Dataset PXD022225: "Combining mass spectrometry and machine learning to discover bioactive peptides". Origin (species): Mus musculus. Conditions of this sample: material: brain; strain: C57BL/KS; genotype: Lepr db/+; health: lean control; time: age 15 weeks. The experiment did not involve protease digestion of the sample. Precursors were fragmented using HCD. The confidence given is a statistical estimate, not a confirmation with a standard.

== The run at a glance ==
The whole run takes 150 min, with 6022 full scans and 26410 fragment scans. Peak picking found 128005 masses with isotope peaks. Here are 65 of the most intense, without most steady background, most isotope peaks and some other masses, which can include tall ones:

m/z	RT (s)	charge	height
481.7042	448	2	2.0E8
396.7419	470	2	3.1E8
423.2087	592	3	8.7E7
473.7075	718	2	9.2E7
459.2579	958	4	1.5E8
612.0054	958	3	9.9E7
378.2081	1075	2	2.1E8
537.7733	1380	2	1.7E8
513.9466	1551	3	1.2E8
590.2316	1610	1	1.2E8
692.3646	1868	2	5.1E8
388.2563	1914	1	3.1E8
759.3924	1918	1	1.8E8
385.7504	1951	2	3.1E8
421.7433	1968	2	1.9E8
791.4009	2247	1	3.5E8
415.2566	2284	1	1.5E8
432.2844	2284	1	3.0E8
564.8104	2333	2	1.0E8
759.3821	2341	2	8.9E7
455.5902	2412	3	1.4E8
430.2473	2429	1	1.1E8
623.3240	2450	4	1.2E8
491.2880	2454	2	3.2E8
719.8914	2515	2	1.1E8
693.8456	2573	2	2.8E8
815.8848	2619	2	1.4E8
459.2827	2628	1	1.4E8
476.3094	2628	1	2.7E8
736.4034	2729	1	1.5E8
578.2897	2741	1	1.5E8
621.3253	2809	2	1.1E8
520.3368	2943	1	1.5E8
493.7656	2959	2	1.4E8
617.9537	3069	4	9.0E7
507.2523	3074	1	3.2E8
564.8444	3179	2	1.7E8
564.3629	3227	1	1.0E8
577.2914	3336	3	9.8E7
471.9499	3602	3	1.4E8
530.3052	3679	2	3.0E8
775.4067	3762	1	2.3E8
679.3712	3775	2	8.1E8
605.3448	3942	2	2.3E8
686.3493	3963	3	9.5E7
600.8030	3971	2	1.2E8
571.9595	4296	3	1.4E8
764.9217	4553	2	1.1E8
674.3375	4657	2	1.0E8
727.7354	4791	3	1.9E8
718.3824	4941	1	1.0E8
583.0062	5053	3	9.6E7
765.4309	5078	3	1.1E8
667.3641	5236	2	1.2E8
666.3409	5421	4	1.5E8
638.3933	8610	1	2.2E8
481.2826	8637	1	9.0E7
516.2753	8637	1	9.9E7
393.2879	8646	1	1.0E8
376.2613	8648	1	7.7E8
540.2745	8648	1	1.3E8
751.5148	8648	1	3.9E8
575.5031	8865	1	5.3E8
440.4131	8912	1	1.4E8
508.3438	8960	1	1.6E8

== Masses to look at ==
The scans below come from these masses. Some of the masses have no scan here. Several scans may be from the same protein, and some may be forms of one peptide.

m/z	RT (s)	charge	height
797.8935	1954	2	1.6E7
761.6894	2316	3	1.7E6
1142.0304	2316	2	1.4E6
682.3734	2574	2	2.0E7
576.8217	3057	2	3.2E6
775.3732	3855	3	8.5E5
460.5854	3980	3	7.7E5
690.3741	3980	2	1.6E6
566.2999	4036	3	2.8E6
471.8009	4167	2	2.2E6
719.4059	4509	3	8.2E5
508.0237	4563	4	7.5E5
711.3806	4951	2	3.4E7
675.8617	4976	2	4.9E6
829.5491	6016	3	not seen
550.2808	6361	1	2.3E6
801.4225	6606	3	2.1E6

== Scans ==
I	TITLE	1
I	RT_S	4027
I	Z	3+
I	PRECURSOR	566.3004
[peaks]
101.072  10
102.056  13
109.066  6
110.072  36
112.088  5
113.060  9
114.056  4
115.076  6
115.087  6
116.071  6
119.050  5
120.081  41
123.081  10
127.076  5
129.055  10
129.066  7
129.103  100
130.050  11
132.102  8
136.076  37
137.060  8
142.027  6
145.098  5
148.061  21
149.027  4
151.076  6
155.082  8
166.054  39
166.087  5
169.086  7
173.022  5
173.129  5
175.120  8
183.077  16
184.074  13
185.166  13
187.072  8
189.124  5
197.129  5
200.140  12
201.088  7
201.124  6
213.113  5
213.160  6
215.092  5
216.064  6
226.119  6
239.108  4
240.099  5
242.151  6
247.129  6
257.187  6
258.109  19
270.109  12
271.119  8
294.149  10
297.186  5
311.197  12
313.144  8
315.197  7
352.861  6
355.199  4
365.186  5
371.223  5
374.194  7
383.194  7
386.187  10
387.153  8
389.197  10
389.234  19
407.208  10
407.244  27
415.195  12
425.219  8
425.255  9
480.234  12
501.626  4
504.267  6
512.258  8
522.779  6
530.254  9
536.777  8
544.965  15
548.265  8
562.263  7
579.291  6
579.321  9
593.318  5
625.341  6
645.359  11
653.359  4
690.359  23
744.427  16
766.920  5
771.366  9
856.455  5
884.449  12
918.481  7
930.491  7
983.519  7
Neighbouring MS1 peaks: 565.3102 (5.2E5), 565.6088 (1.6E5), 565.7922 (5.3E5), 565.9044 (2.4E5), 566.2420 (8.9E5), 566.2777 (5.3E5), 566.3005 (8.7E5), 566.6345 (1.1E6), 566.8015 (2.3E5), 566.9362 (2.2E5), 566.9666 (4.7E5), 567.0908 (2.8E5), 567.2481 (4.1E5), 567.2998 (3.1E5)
Sequence: (ac)-TRDFKPGDLIFAKM(ox)
Confidence in the match: 99%
Protein: PC4 and SFRS1-interacting protein (Psip1, Q99JF8)
What each peak is: 102.056: y1-64; 112.088: imm(R-17); 116.071: a1; 120.081: imm(F); 166.054: y1; 294.149: y2; 365.186: y3; 415.195: b3; 480.234: b8(2+); 504.267: y9(2+); 512.258: y4; 536.777: b9(2+); 544.965: precursor-64(3+); 562.263: b4; 593.318: b10(2+); 625.341: y5; 690.359: b5

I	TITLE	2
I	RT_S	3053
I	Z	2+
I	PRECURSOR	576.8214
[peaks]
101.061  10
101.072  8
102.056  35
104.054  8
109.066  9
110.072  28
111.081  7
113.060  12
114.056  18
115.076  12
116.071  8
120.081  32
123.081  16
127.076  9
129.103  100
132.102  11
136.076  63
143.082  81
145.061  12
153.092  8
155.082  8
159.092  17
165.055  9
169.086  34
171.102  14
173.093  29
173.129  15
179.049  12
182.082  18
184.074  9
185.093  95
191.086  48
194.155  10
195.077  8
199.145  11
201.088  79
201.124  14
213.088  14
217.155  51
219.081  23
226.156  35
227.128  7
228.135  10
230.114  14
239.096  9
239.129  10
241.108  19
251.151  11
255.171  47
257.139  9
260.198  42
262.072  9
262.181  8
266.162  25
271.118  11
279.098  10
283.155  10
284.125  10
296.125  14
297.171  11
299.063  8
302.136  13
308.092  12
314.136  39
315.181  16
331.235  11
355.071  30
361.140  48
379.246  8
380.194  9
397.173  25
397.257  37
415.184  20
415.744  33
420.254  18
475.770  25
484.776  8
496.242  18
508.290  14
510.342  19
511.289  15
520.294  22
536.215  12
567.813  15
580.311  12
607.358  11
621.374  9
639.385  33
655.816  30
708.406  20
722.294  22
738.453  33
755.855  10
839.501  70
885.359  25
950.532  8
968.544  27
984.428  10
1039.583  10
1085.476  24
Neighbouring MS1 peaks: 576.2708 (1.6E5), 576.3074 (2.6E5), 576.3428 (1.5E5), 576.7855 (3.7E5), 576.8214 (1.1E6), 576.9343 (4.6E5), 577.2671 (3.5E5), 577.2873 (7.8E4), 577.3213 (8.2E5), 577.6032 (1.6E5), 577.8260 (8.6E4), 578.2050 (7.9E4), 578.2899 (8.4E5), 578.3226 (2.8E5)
Sequence: (ac)-AAETVELHKL
Confidence in the match: 99%
Protein: SAP domain-containing ribonucleoprotein (Sarnp, Q9D1J3)
What each peak is: 102.056: imm(E); 110.072: imm(H); 114.056: b1; 132.102: y1; 185.093: b2; 260.198: y2; 284.125: AET-18 internal; 296.125: b3-18; 302.136: AET internal; 314.136: b3; 379.246: y3-18; 380.194: ELH internal; 397.173: b4-18; 397.257: y3; 415.184: b4; 420.254: y7(2+); 475.770: y8-18(2+); 484.776: y8(2+); 496.242: b5-18; 508.290: ELHK internal; 510.342: y4; 511.289: y9-18(2+); 520.294: y9(2+); 567.813: precursor-18(2+); 621.374: y5-18; 639.385: y5; 738.453: y6; 839.501: y7; 950.532: y8-18; 968.544: y8; 1039.583: y9

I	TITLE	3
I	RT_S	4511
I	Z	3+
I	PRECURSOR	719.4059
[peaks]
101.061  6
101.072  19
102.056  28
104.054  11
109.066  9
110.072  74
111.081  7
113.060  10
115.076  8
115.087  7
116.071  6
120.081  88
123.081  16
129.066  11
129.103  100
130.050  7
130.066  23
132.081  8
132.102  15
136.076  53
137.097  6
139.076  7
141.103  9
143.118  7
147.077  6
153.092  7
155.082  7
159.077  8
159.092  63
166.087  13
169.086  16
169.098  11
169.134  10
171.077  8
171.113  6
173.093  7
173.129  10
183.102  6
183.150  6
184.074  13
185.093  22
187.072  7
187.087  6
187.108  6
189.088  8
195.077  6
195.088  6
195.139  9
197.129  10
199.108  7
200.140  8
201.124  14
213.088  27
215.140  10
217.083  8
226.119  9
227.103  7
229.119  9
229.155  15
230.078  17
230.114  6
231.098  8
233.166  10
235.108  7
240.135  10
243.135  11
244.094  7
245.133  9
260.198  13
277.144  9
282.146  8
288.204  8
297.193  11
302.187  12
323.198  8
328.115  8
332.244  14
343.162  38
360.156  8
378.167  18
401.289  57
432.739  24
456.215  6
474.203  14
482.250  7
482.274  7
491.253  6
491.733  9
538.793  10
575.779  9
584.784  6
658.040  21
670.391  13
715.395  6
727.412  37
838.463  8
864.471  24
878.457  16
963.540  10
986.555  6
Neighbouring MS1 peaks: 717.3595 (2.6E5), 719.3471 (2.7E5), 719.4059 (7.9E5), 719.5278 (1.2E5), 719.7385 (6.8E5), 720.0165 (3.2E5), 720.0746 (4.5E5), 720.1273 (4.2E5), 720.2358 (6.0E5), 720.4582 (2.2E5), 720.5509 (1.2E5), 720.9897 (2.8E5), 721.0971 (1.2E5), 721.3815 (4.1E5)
Sequence: (ac)-AAPAKGENLSLVVHGPGDIRL
Confidence in the match: 99%
Protein: Sorbitol dehydrogenase (Sord, Q64442)
What each peak is: 102.056: imm(E); 110.072: imm(H); 132.102: y1; 185.093: b2; 240.135: APA internal; 282.146: b3; 288.204: y2; 297.193: PAK internal; 401.289: y3; 432.739: y8(2+); 482.250: b10-18(2+); 482.274: y9(2+); 491.253: b10(2+); 538.793: b11-18(2+); 658.040: y19(3+); 670.391: y6; 715.395: b14(2+); 727.412: y7; 838.463: y16(2+); 864.471: y8; 878.457: b18(2+); 963.540: y9; 986.555: y19(2+)

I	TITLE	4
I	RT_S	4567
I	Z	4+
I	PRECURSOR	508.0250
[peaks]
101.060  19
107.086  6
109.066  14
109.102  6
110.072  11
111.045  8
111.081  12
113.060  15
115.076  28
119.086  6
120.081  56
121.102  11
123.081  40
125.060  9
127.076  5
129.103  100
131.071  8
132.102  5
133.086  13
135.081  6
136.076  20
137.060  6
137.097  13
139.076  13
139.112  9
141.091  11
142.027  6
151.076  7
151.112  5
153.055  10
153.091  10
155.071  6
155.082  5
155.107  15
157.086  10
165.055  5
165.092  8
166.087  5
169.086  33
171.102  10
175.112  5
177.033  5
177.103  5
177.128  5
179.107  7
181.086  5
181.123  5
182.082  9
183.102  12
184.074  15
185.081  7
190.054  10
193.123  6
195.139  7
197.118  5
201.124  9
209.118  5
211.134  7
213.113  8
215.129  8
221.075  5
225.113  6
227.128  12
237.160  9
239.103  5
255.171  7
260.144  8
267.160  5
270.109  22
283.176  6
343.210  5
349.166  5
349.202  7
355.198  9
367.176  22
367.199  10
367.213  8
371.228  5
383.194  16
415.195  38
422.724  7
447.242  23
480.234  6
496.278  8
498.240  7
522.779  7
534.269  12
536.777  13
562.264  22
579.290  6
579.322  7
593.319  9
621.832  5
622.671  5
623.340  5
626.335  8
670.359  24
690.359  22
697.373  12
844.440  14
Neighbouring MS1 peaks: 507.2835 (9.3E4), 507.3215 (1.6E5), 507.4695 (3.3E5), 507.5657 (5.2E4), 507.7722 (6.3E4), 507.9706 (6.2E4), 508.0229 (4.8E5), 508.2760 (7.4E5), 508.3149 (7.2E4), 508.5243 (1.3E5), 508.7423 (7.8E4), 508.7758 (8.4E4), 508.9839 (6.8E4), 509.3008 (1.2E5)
Against scan 1, the neutral mass is about 332.19 Da heavier. Shared peaks include scan 1's b3, b4, b5, b8(2+), b9(2+) and b10(2+). Shifted by that mass, divided by the ion's charge: that scan's y1 to 498.240 (y4 here), y2 to 626.335 (y5 here), y3 to 697.373 (y6 here), y9(2+) to 670.359 (y12(2+) here).
Sequence: (ac)-TRDFKPGDLIFAKMKGY
Confidence in the match: 99%
Protein: PC4 and SFRS1-interacting protein (Psip1, Q99JF8)
What each peak is: 120.081: imm(F); 136.076: imm(Y); 182.082: y1; 239.103: y2; 270.109: PGD internal; 283.176: KPG internal; 367.199: y3; 383.194: PGDL internal; 415.195: b3; 422.724: b7(2+); 447.242: y12(3+); 480.234: b8(2+); 496.278: PGDLI internal; 498.240: y4; 534.269: a4; 536.777: b9(2+); 562.264: b4; 593.319: b10(2+); 621.832: y11(2+); 626.335: y5; 670.359: y12(2+); 690.359: b5; 697.373: y6; 844.440: b7

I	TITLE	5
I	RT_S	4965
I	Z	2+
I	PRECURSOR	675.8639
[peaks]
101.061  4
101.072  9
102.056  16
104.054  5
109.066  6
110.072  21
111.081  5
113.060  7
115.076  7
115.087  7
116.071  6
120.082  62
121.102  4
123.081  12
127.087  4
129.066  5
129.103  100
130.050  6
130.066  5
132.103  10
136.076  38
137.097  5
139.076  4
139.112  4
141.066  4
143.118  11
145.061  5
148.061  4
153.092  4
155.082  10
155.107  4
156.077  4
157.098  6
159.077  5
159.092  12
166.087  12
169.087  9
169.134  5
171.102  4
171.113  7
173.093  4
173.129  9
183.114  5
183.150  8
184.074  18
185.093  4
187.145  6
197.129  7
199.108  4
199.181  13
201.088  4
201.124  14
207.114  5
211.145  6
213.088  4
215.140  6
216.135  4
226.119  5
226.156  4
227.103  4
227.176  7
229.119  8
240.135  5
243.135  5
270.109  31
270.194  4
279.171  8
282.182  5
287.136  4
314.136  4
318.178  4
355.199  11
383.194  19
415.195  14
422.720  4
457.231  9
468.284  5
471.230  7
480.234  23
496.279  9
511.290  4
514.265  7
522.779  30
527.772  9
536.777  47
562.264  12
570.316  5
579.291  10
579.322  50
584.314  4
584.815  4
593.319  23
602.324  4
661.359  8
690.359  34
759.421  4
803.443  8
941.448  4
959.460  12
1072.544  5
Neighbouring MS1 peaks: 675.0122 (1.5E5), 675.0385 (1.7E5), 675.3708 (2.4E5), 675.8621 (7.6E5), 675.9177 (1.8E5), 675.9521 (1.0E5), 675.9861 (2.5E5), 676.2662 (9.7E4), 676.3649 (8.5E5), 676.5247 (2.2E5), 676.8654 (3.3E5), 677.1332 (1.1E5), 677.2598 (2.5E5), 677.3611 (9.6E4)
Against scan 4, the neutral mass is about 678.36 Da lighter. Recurring here: that scan's b3, b4, b5, b7(2+), b8(2+), b9(2+) and b10(2+).
Sequence: (ac)-TRDFKPGDLIF
Confidence in the match: 99%
Protein: PC4 and SFRS1-interacting protein (Psip1, Q99JF8)
What each peak is: 116.071: a1; 120.082: imm(F); 166.087: y1; 270.109: PGD internal; 279.171: y2; 383.194: PGDL internal; 415.195: b3; 422.720: b7(2+); 471.230: b8-18(2+); 480.234: b8(2+); 496.279: PGDLI internal; 527.772: b9-18(2+); 536.777: b9(2+); 562.264: b4; 584.314: b10-18(2+); 584.815: b10-18(2+) isotope; 593.319: b10(2+); 661.359: y6; 690.359: b5; 941.448: b8-18; 959.460: b8; 1072.544: b9

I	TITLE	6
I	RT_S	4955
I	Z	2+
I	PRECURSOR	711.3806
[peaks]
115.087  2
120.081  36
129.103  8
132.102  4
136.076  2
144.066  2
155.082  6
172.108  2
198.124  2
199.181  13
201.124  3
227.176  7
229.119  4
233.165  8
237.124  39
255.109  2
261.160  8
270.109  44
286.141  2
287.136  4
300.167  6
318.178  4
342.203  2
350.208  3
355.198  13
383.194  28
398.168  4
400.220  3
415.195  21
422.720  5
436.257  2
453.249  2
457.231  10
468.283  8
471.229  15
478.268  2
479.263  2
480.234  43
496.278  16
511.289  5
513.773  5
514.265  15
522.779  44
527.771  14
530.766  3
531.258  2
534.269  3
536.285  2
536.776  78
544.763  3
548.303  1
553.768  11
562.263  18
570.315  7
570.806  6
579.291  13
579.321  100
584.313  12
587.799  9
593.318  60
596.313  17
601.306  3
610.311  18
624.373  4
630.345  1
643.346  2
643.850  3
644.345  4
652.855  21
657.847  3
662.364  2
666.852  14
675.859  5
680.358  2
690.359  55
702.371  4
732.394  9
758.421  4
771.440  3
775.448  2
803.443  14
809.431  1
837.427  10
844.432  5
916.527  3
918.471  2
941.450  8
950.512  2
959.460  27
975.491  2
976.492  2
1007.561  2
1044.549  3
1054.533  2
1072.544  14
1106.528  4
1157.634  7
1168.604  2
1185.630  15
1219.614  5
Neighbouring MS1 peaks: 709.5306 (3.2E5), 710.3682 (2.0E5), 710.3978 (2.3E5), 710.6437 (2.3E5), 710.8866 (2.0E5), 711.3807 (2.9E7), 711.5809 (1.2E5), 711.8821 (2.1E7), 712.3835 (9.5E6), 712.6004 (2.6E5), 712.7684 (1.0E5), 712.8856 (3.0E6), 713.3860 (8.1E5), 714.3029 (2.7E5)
Relative to scan 5, the neutral mass is about 71.03 Da heavier. Recurring here: scan 5's b4, b5, b7(2+), b8, b8(2+), b9, b9(2+) and b10(2+). Shifted by that mass: that scan's y1 to 237.124 (y2 here), y2 to 350.208 (y3 here), y6 to 732.394 (y7 here).
Sequence: (ac)-TRDFKPGDLIFA
Confidence in the match: 99%
Protein: PC4 and SFRS1-interacting protein (Psip1, Q99JF8)
What each peak is: 120.081: imm(F); 144.066: b1; 155.082: PG internal; 199.181: LI-28 internal; 201.124: DL-28 internal; 227.176: LI internal; 229.119: DL internal; 233.165: IF-28 internal; 237.124: y2; 261.160: IF internal; 270.109: PGD internal; 286.141: GDL internal; 300.167: b2; 342.203: DLI internal; 350.208: y3; 383.194: PGDL internal; 398.168: b3-17; 415.195: b3; 422.720: b7(2+); 471.229: b8-18(2+); 480.234: b8(2+); 496.278: PGDLI internal; 527.771: b9-18(2+); 534.269: a4; 536.776: b9(2+); 562.263: b4; 584.313: b10-18(2+); 593.318: b10(2+); 643.346: PGDLIF internal; 657.847: b11-18(2+); 662.364: a5; 666.852: b11(2+); 690.359: b5; 702.371: precursor-18(2+); 732.394: y7; 844.432: b7; 941.450: b8-18; 959.460: b8; 1007.561: y9; 1044.549: a9; 1054.533: b9-18; 1072.544: b9; 1157.634: a10; 1168.604: b10-17; 1185.630: b10

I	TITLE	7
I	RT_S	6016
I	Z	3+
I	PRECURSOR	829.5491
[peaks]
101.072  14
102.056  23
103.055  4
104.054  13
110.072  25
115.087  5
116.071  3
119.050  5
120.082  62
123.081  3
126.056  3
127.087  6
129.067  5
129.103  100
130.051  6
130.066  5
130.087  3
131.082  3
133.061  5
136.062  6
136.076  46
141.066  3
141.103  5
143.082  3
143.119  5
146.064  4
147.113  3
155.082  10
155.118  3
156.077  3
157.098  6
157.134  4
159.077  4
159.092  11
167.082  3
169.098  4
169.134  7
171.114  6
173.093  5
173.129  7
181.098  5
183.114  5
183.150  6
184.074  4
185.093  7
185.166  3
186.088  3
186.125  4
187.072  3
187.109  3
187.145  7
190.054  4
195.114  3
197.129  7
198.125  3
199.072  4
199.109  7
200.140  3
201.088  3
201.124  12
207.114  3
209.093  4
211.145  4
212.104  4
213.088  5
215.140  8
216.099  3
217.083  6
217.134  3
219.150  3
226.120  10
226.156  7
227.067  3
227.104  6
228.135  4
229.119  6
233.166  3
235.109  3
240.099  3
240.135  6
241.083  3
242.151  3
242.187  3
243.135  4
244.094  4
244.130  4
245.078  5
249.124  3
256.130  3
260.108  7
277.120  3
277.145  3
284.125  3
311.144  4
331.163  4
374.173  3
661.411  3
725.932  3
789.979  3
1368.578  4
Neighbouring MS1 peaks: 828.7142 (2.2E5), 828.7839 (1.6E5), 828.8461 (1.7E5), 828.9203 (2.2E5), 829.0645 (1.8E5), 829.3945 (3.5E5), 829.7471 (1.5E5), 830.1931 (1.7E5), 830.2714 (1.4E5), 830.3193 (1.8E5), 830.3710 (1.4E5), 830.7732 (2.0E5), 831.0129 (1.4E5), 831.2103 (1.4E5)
Sequence: no peptide assigned

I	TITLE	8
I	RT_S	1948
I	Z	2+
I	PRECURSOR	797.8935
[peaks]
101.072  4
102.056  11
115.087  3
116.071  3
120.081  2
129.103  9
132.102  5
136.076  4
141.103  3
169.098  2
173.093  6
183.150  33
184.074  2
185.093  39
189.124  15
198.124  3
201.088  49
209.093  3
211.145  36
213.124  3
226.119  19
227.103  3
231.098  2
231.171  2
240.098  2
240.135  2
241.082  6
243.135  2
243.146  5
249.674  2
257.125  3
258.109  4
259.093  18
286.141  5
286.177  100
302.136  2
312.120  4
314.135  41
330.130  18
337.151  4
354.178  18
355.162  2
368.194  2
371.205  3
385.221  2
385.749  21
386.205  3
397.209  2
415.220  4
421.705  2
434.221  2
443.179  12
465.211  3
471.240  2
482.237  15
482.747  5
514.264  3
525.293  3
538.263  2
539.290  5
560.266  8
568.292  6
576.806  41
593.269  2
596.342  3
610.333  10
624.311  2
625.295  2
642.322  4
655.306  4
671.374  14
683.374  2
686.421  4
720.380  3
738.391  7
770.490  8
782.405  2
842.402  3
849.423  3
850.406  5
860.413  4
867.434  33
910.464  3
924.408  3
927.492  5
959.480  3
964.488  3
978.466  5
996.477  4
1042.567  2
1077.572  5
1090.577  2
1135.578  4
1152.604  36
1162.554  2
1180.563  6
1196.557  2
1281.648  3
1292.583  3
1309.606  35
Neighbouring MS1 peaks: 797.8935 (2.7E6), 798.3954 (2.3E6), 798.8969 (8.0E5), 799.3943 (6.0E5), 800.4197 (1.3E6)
Sequence: (ac)-AAEEPQQQKQEPLG
Confidence in the match: 99%
Protein: Ubiquitin thioesterase OTUB1 (Otub1, Q7TQI3)
What each peak is: 101.072: imm(Q); 102.056: imm(E); 173.093: AE-28 internal; 183.150: PL-28 internal; 185.093: b2; 189.124: y2; 198.124: PQ-28 internal; 201.088: AE internal; 209.093: EP-18 internal; 211.145: PL internal; 226.119: PQ internal; 227.103: EP internal; 231.098: EE-28 internal; 240.098: QE-18 internal; 241.082: EE-18 internal; 257.125: QQ internal; 258.109: QE internal; 259.093: EE internal; 286.141: a3; 286.177: y3; 312.120: AEE-18 internal; 314.135: b3; 330.130: AEE internal; 337.151: EPQ-18 internal; 354.178: PQQ internal; 355.162: EPQ internal; 368.194: KQE-18 internal; 385.221: QQK internal; 386.205: KQE internal; 397.209: y4-18; 415.220: y4; 443.179: b4; 482.237: PQQQ internal; 514.264: QKQE internal; 568.292: y10-17(2+); 576.806: y10(2+); 610.333: PQQQK internal; 655.306: b11(2+); 671.374: y6; 738.391: PQQQKQ internal; 782.405: y7-17; 910.464: y8-17; 924.408: b8; 927.492: y8; 1135.578: y10-17; 1152.604: y10; 1162.554: b10-18; 1180.563: b10; 1281.648: y11; 1292.583: b11-17; 1309.606: b11

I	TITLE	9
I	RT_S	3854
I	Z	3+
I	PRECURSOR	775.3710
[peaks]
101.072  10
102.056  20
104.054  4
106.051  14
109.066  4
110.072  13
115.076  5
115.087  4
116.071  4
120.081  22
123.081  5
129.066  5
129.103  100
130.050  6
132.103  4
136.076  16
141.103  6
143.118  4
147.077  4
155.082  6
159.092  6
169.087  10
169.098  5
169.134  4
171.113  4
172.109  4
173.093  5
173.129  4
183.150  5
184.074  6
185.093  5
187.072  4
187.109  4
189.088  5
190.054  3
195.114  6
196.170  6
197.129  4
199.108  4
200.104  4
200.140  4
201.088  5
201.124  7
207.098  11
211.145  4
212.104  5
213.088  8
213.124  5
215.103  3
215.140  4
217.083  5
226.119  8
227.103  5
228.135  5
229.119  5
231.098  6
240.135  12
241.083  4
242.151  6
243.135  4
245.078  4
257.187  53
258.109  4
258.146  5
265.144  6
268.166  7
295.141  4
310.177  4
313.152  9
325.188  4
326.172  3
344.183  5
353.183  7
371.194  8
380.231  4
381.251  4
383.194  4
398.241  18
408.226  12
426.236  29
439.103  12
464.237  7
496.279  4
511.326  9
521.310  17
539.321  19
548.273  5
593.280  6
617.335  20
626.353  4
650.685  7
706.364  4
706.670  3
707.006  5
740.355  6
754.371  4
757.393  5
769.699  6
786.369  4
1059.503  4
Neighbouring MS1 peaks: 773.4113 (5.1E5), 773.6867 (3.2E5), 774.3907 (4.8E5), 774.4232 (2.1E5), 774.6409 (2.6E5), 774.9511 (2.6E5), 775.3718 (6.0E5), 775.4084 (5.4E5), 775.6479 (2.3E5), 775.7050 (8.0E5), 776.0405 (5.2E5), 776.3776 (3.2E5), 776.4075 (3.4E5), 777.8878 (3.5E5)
Sequence: (ac)-AKEGVEKAEETEQM(ox)IEKETS
Confidence in the match: 90%
Protein: Synaptic vesicle membrane protein VAT-1 homolog-like (Vat1l, Q80TB8)
What each peak is: 101.072: imm(Q); 102.056: imm(E); 104.054: imm(M); 106.051: y1; 189.088: y2-18; 207.098: y2; 242.151: b2; 353.183: b3-18; 371.194: b3; 464.237: y4; 548.273: b10-18(2+); 593.280: y5; 706.364: y6; 769.699: precursor-17(3+); 1059.503: b18(2+)

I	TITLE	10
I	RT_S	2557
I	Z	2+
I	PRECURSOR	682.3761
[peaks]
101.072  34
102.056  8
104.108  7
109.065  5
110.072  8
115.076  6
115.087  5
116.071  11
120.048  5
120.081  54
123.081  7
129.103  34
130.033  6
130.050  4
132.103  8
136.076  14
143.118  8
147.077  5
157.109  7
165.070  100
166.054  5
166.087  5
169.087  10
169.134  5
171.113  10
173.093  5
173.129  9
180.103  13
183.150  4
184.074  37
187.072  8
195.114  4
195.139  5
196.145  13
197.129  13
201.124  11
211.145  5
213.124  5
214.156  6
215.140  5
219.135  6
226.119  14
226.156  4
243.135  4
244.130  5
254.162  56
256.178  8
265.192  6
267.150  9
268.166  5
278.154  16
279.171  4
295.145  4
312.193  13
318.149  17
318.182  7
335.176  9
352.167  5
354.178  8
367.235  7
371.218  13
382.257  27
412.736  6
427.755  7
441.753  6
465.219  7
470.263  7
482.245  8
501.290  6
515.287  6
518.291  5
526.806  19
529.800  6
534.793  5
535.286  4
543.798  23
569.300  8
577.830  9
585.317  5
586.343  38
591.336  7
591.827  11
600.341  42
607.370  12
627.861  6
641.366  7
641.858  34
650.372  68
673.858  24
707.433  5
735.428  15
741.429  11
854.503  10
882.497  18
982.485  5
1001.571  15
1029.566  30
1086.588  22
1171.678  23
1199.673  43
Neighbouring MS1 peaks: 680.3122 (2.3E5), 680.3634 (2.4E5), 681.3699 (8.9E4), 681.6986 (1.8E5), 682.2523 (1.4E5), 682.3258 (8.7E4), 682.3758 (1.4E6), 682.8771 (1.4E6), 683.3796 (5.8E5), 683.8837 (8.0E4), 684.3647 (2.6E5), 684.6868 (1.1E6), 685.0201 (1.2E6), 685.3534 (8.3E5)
Sequence: no reliable match

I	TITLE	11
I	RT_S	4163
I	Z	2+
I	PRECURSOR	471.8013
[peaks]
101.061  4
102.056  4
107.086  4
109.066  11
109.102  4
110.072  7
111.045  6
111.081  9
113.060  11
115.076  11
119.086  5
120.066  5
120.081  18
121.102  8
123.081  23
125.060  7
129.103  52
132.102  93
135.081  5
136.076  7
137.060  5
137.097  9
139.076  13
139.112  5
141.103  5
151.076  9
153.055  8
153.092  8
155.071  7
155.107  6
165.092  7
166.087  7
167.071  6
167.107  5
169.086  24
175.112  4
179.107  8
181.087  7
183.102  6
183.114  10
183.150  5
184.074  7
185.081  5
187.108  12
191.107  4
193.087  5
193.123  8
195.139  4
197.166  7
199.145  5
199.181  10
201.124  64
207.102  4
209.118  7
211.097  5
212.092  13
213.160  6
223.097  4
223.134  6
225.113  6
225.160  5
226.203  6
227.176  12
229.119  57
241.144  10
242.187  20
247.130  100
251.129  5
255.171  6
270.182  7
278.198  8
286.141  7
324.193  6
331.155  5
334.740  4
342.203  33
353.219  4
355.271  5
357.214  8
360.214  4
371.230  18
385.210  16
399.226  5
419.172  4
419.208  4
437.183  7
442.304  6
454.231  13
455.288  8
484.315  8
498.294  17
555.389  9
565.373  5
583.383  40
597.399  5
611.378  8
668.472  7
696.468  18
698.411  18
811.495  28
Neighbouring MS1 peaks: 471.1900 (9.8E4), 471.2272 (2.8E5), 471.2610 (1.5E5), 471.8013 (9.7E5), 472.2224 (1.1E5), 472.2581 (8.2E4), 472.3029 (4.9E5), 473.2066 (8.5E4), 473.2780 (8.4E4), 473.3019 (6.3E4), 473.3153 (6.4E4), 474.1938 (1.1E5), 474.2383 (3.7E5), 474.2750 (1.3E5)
Sequence: LKEVLLDI
Confidence in the match: 85%
What each peak is: 102.056: imm(E); 132.102: y1; 225.160: b2-17; 229.119: y2-18; 242.187: b2; 247.130: y2; 342.203: y3-18; 353.219: b3-18; 357.214: KEV internal; 360.214: y3; 371.230: b3; 455.288: y4-18; 555.389: a5; 565.373: b5-18; 583.383: b5; 668.472: a6; 696.468: b6; 811.495: b7

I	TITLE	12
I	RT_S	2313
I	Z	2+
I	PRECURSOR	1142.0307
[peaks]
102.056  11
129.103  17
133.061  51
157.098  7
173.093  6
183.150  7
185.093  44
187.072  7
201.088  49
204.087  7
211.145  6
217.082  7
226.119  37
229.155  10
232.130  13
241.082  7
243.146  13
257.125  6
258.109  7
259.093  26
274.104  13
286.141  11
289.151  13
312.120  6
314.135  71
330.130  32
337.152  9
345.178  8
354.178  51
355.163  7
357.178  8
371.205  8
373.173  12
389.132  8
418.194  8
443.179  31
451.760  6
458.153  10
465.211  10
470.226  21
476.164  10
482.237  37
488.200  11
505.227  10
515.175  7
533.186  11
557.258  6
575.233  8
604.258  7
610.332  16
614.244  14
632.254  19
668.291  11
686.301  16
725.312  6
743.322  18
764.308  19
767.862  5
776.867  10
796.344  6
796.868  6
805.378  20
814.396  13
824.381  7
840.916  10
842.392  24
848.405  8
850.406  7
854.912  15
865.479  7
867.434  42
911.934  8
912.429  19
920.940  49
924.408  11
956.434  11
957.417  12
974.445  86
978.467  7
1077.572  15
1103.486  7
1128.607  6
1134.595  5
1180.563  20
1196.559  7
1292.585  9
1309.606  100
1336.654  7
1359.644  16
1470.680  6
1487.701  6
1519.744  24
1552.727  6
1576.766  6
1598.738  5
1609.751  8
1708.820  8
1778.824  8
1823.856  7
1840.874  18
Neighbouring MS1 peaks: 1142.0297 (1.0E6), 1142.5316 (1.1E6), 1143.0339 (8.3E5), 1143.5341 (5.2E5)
Against scan 8, this peptide measures about 688.27 Da heavier. Shared peaks include that scan's b2, b3, b4, b8, b10 and b11. Moved by the same mass, divided by the ion's charge: that scan's y3 to 974.445 (y10 here), y4 to 1103.486 (y11 here), y6 to 1359.644 (y13 here), y10 to 1840.874 (y17 here), y10(2+) to 920.940 (y17(2+) here).
Sequence: (ac)-AAEEPQQQKQEPLGSDSEGVN
Confidence in the match: 99%
Protein: Ubiquitin thioesterase OTUB1 (Otub1, Q7TQI3)
What each peak is: 102.056: imm(E); 133.061: y1; 157.098: a2; 173.093: AE-28 internal; 183.150: PL-28 internal; 185.093: b2; 187.072: EG internal; 201.088: AE internal; 211.145: PL internal; 217.082: SE internal; 226.119: PQ internal; 232.130: y2; 241.082: EE-18 internal; 257.125: QQ internal; 258.109: QE internal; 259.093: EE internal; 274.104: SEG internal; 286.141: a3; 289.151: y3; 312.120: AEE-18 internal; 314.135: b3; 330.130: AEE internal; 337.152: EPQ-18 internal; 354.178: PQQ internal; 355.163: EPQ internal; 373.173: LGSD internal; 389.132: DSEG internal; 418.194: y4; 443.179: b4; 470.226: PLGSD internal; 482.237: PQQQ internal; 488.200: y5-17; 505.227: y5; 557.258: PLGSDS internal; 610.332: PQQQK internal; 668.291: b6; 764.308: y8; 796.344: b7; 911.934: y17-18(2+); 912.429: y17-17(2+); 920.940: y17(2+); 924.408: b8; 956.434: y10-18; 957.417: y10-17; 974.445: y10; 1103.486: y11; 1180.563: b10; 1292.585: b11-17; 1309.606: b11; 1359.644: y13; 1470.680: y14-17; 1487.701: y14; 1519.744: b13; 1576.766: b14; 1598.738: y15-17; 1778.824: b16; 1823.856: y17-17; 1840.874: y17

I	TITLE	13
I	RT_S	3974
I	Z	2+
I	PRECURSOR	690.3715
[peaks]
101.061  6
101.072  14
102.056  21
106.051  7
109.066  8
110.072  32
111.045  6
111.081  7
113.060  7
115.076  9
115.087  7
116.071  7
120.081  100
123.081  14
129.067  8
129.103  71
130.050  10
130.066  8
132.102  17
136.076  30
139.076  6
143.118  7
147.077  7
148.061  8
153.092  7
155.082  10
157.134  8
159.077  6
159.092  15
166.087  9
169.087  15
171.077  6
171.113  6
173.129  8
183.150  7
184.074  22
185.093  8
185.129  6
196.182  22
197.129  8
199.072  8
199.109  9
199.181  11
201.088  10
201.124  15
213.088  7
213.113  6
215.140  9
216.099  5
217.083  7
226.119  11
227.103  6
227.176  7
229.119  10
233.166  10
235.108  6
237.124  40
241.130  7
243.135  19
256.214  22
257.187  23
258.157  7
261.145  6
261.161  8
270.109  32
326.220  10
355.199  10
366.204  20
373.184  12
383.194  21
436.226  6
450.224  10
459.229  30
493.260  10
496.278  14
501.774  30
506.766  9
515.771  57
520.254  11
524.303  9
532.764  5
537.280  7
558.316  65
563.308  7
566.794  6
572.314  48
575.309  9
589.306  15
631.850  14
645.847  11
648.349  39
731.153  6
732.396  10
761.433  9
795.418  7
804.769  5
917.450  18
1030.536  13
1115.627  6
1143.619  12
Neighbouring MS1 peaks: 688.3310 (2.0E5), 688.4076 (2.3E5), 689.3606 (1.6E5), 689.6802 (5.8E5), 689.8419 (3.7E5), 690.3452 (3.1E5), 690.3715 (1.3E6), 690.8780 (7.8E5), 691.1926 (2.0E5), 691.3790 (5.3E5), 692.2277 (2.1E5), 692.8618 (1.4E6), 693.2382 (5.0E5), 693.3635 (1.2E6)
Compared with scan 6, the neutral mass is about 42.02 Da lighter. The peaks in common include that scan's y2 and y7. Moved by the same mass: scan 6's b2 to 258.157, b3 to 373.184, b4 to 520.254, b5 to 648.349, b8 to 917.450.
Sequence: TRDFKPGDLIFA
Confidence in the match: 99%
Protein: PC4 and SFRS1-interacting protein (Psip1, Q99JF8)
What each peak is: 120.081: imm(F); 237.124: y2; 241.130: b2-17; 258.157: b2; 270.109: PGD internal; 373.184: b3; 383.194: PGDL internal; 450.224: b8-18(2+); 459.229: b8(2+); 496.278: PGDLI internal; 506.766: b9-18(2+); 515.771: b9(2+); 520.254: b4; 563.308: b10-18(2+); 572.314: b10(2+); 645.847: b11(2+); 648.349: b5; 732.396: y7; 917.450: b8; 1030.536: b9; 1115.627: a10; 1143.619: b10

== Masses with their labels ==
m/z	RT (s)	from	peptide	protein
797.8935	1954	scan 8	(ac)-AAEEPQQQKQEPLG	Otub1
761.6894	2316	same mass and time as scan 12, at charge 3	(ac)-AAEEPQQQKQEPLGSDSEGVN	Otub1
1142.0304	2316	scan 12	(ac)-AAEEPQQQKQEPLGSDSEGVN	Otub1
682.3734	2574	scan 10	no label	-
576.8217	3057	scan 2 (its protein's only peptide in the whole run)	(ac)-AAETVELHKL	Sarnp (rests on one peptide)
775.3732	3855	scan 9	(ac)-AKEGVEKAEETEQM(ox)IEKETS	Vat1l
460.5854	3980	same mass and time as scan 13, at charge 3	TRDFKPGDLIFA	Psip1
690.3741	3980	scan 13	TRDFKPGDLIFA	Psip1
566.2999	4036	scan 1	(ac)-TRDFKPGDLIFAKM(ox)	Psip1
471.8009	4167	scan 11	LKEVLLDI	-
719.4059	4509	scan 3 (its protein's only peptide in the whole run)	(ac)-AAPAKGENLSLVVHGPGDIRL	Sord (rests on one peptide)
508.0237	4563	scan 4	(ac)-TRDFKPGDLIFAKMKGY	Psip1
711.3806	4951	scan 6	(ac)-TRDFKPGDLIFA	Psip1
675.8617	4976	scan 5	(ac)-TRDFKPGDLIF	Psip1
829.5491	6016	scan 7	no label	-
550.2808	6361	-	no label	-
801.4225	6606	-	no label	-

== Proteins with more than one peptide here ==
- Scans 1, 4, 5, 6 and 13: 4 peptides of PC4 and SFRS1-interacting protein (Psip1, Q99JF8). These scans cover residues 2-18 of its 528 residues.
- Scans 8 and 12: 2 peptides of Ubiquitin thioesterase OTUB1 (Otub1, Q7TQI3). These scans cover residues 2-22 of its 271 residues.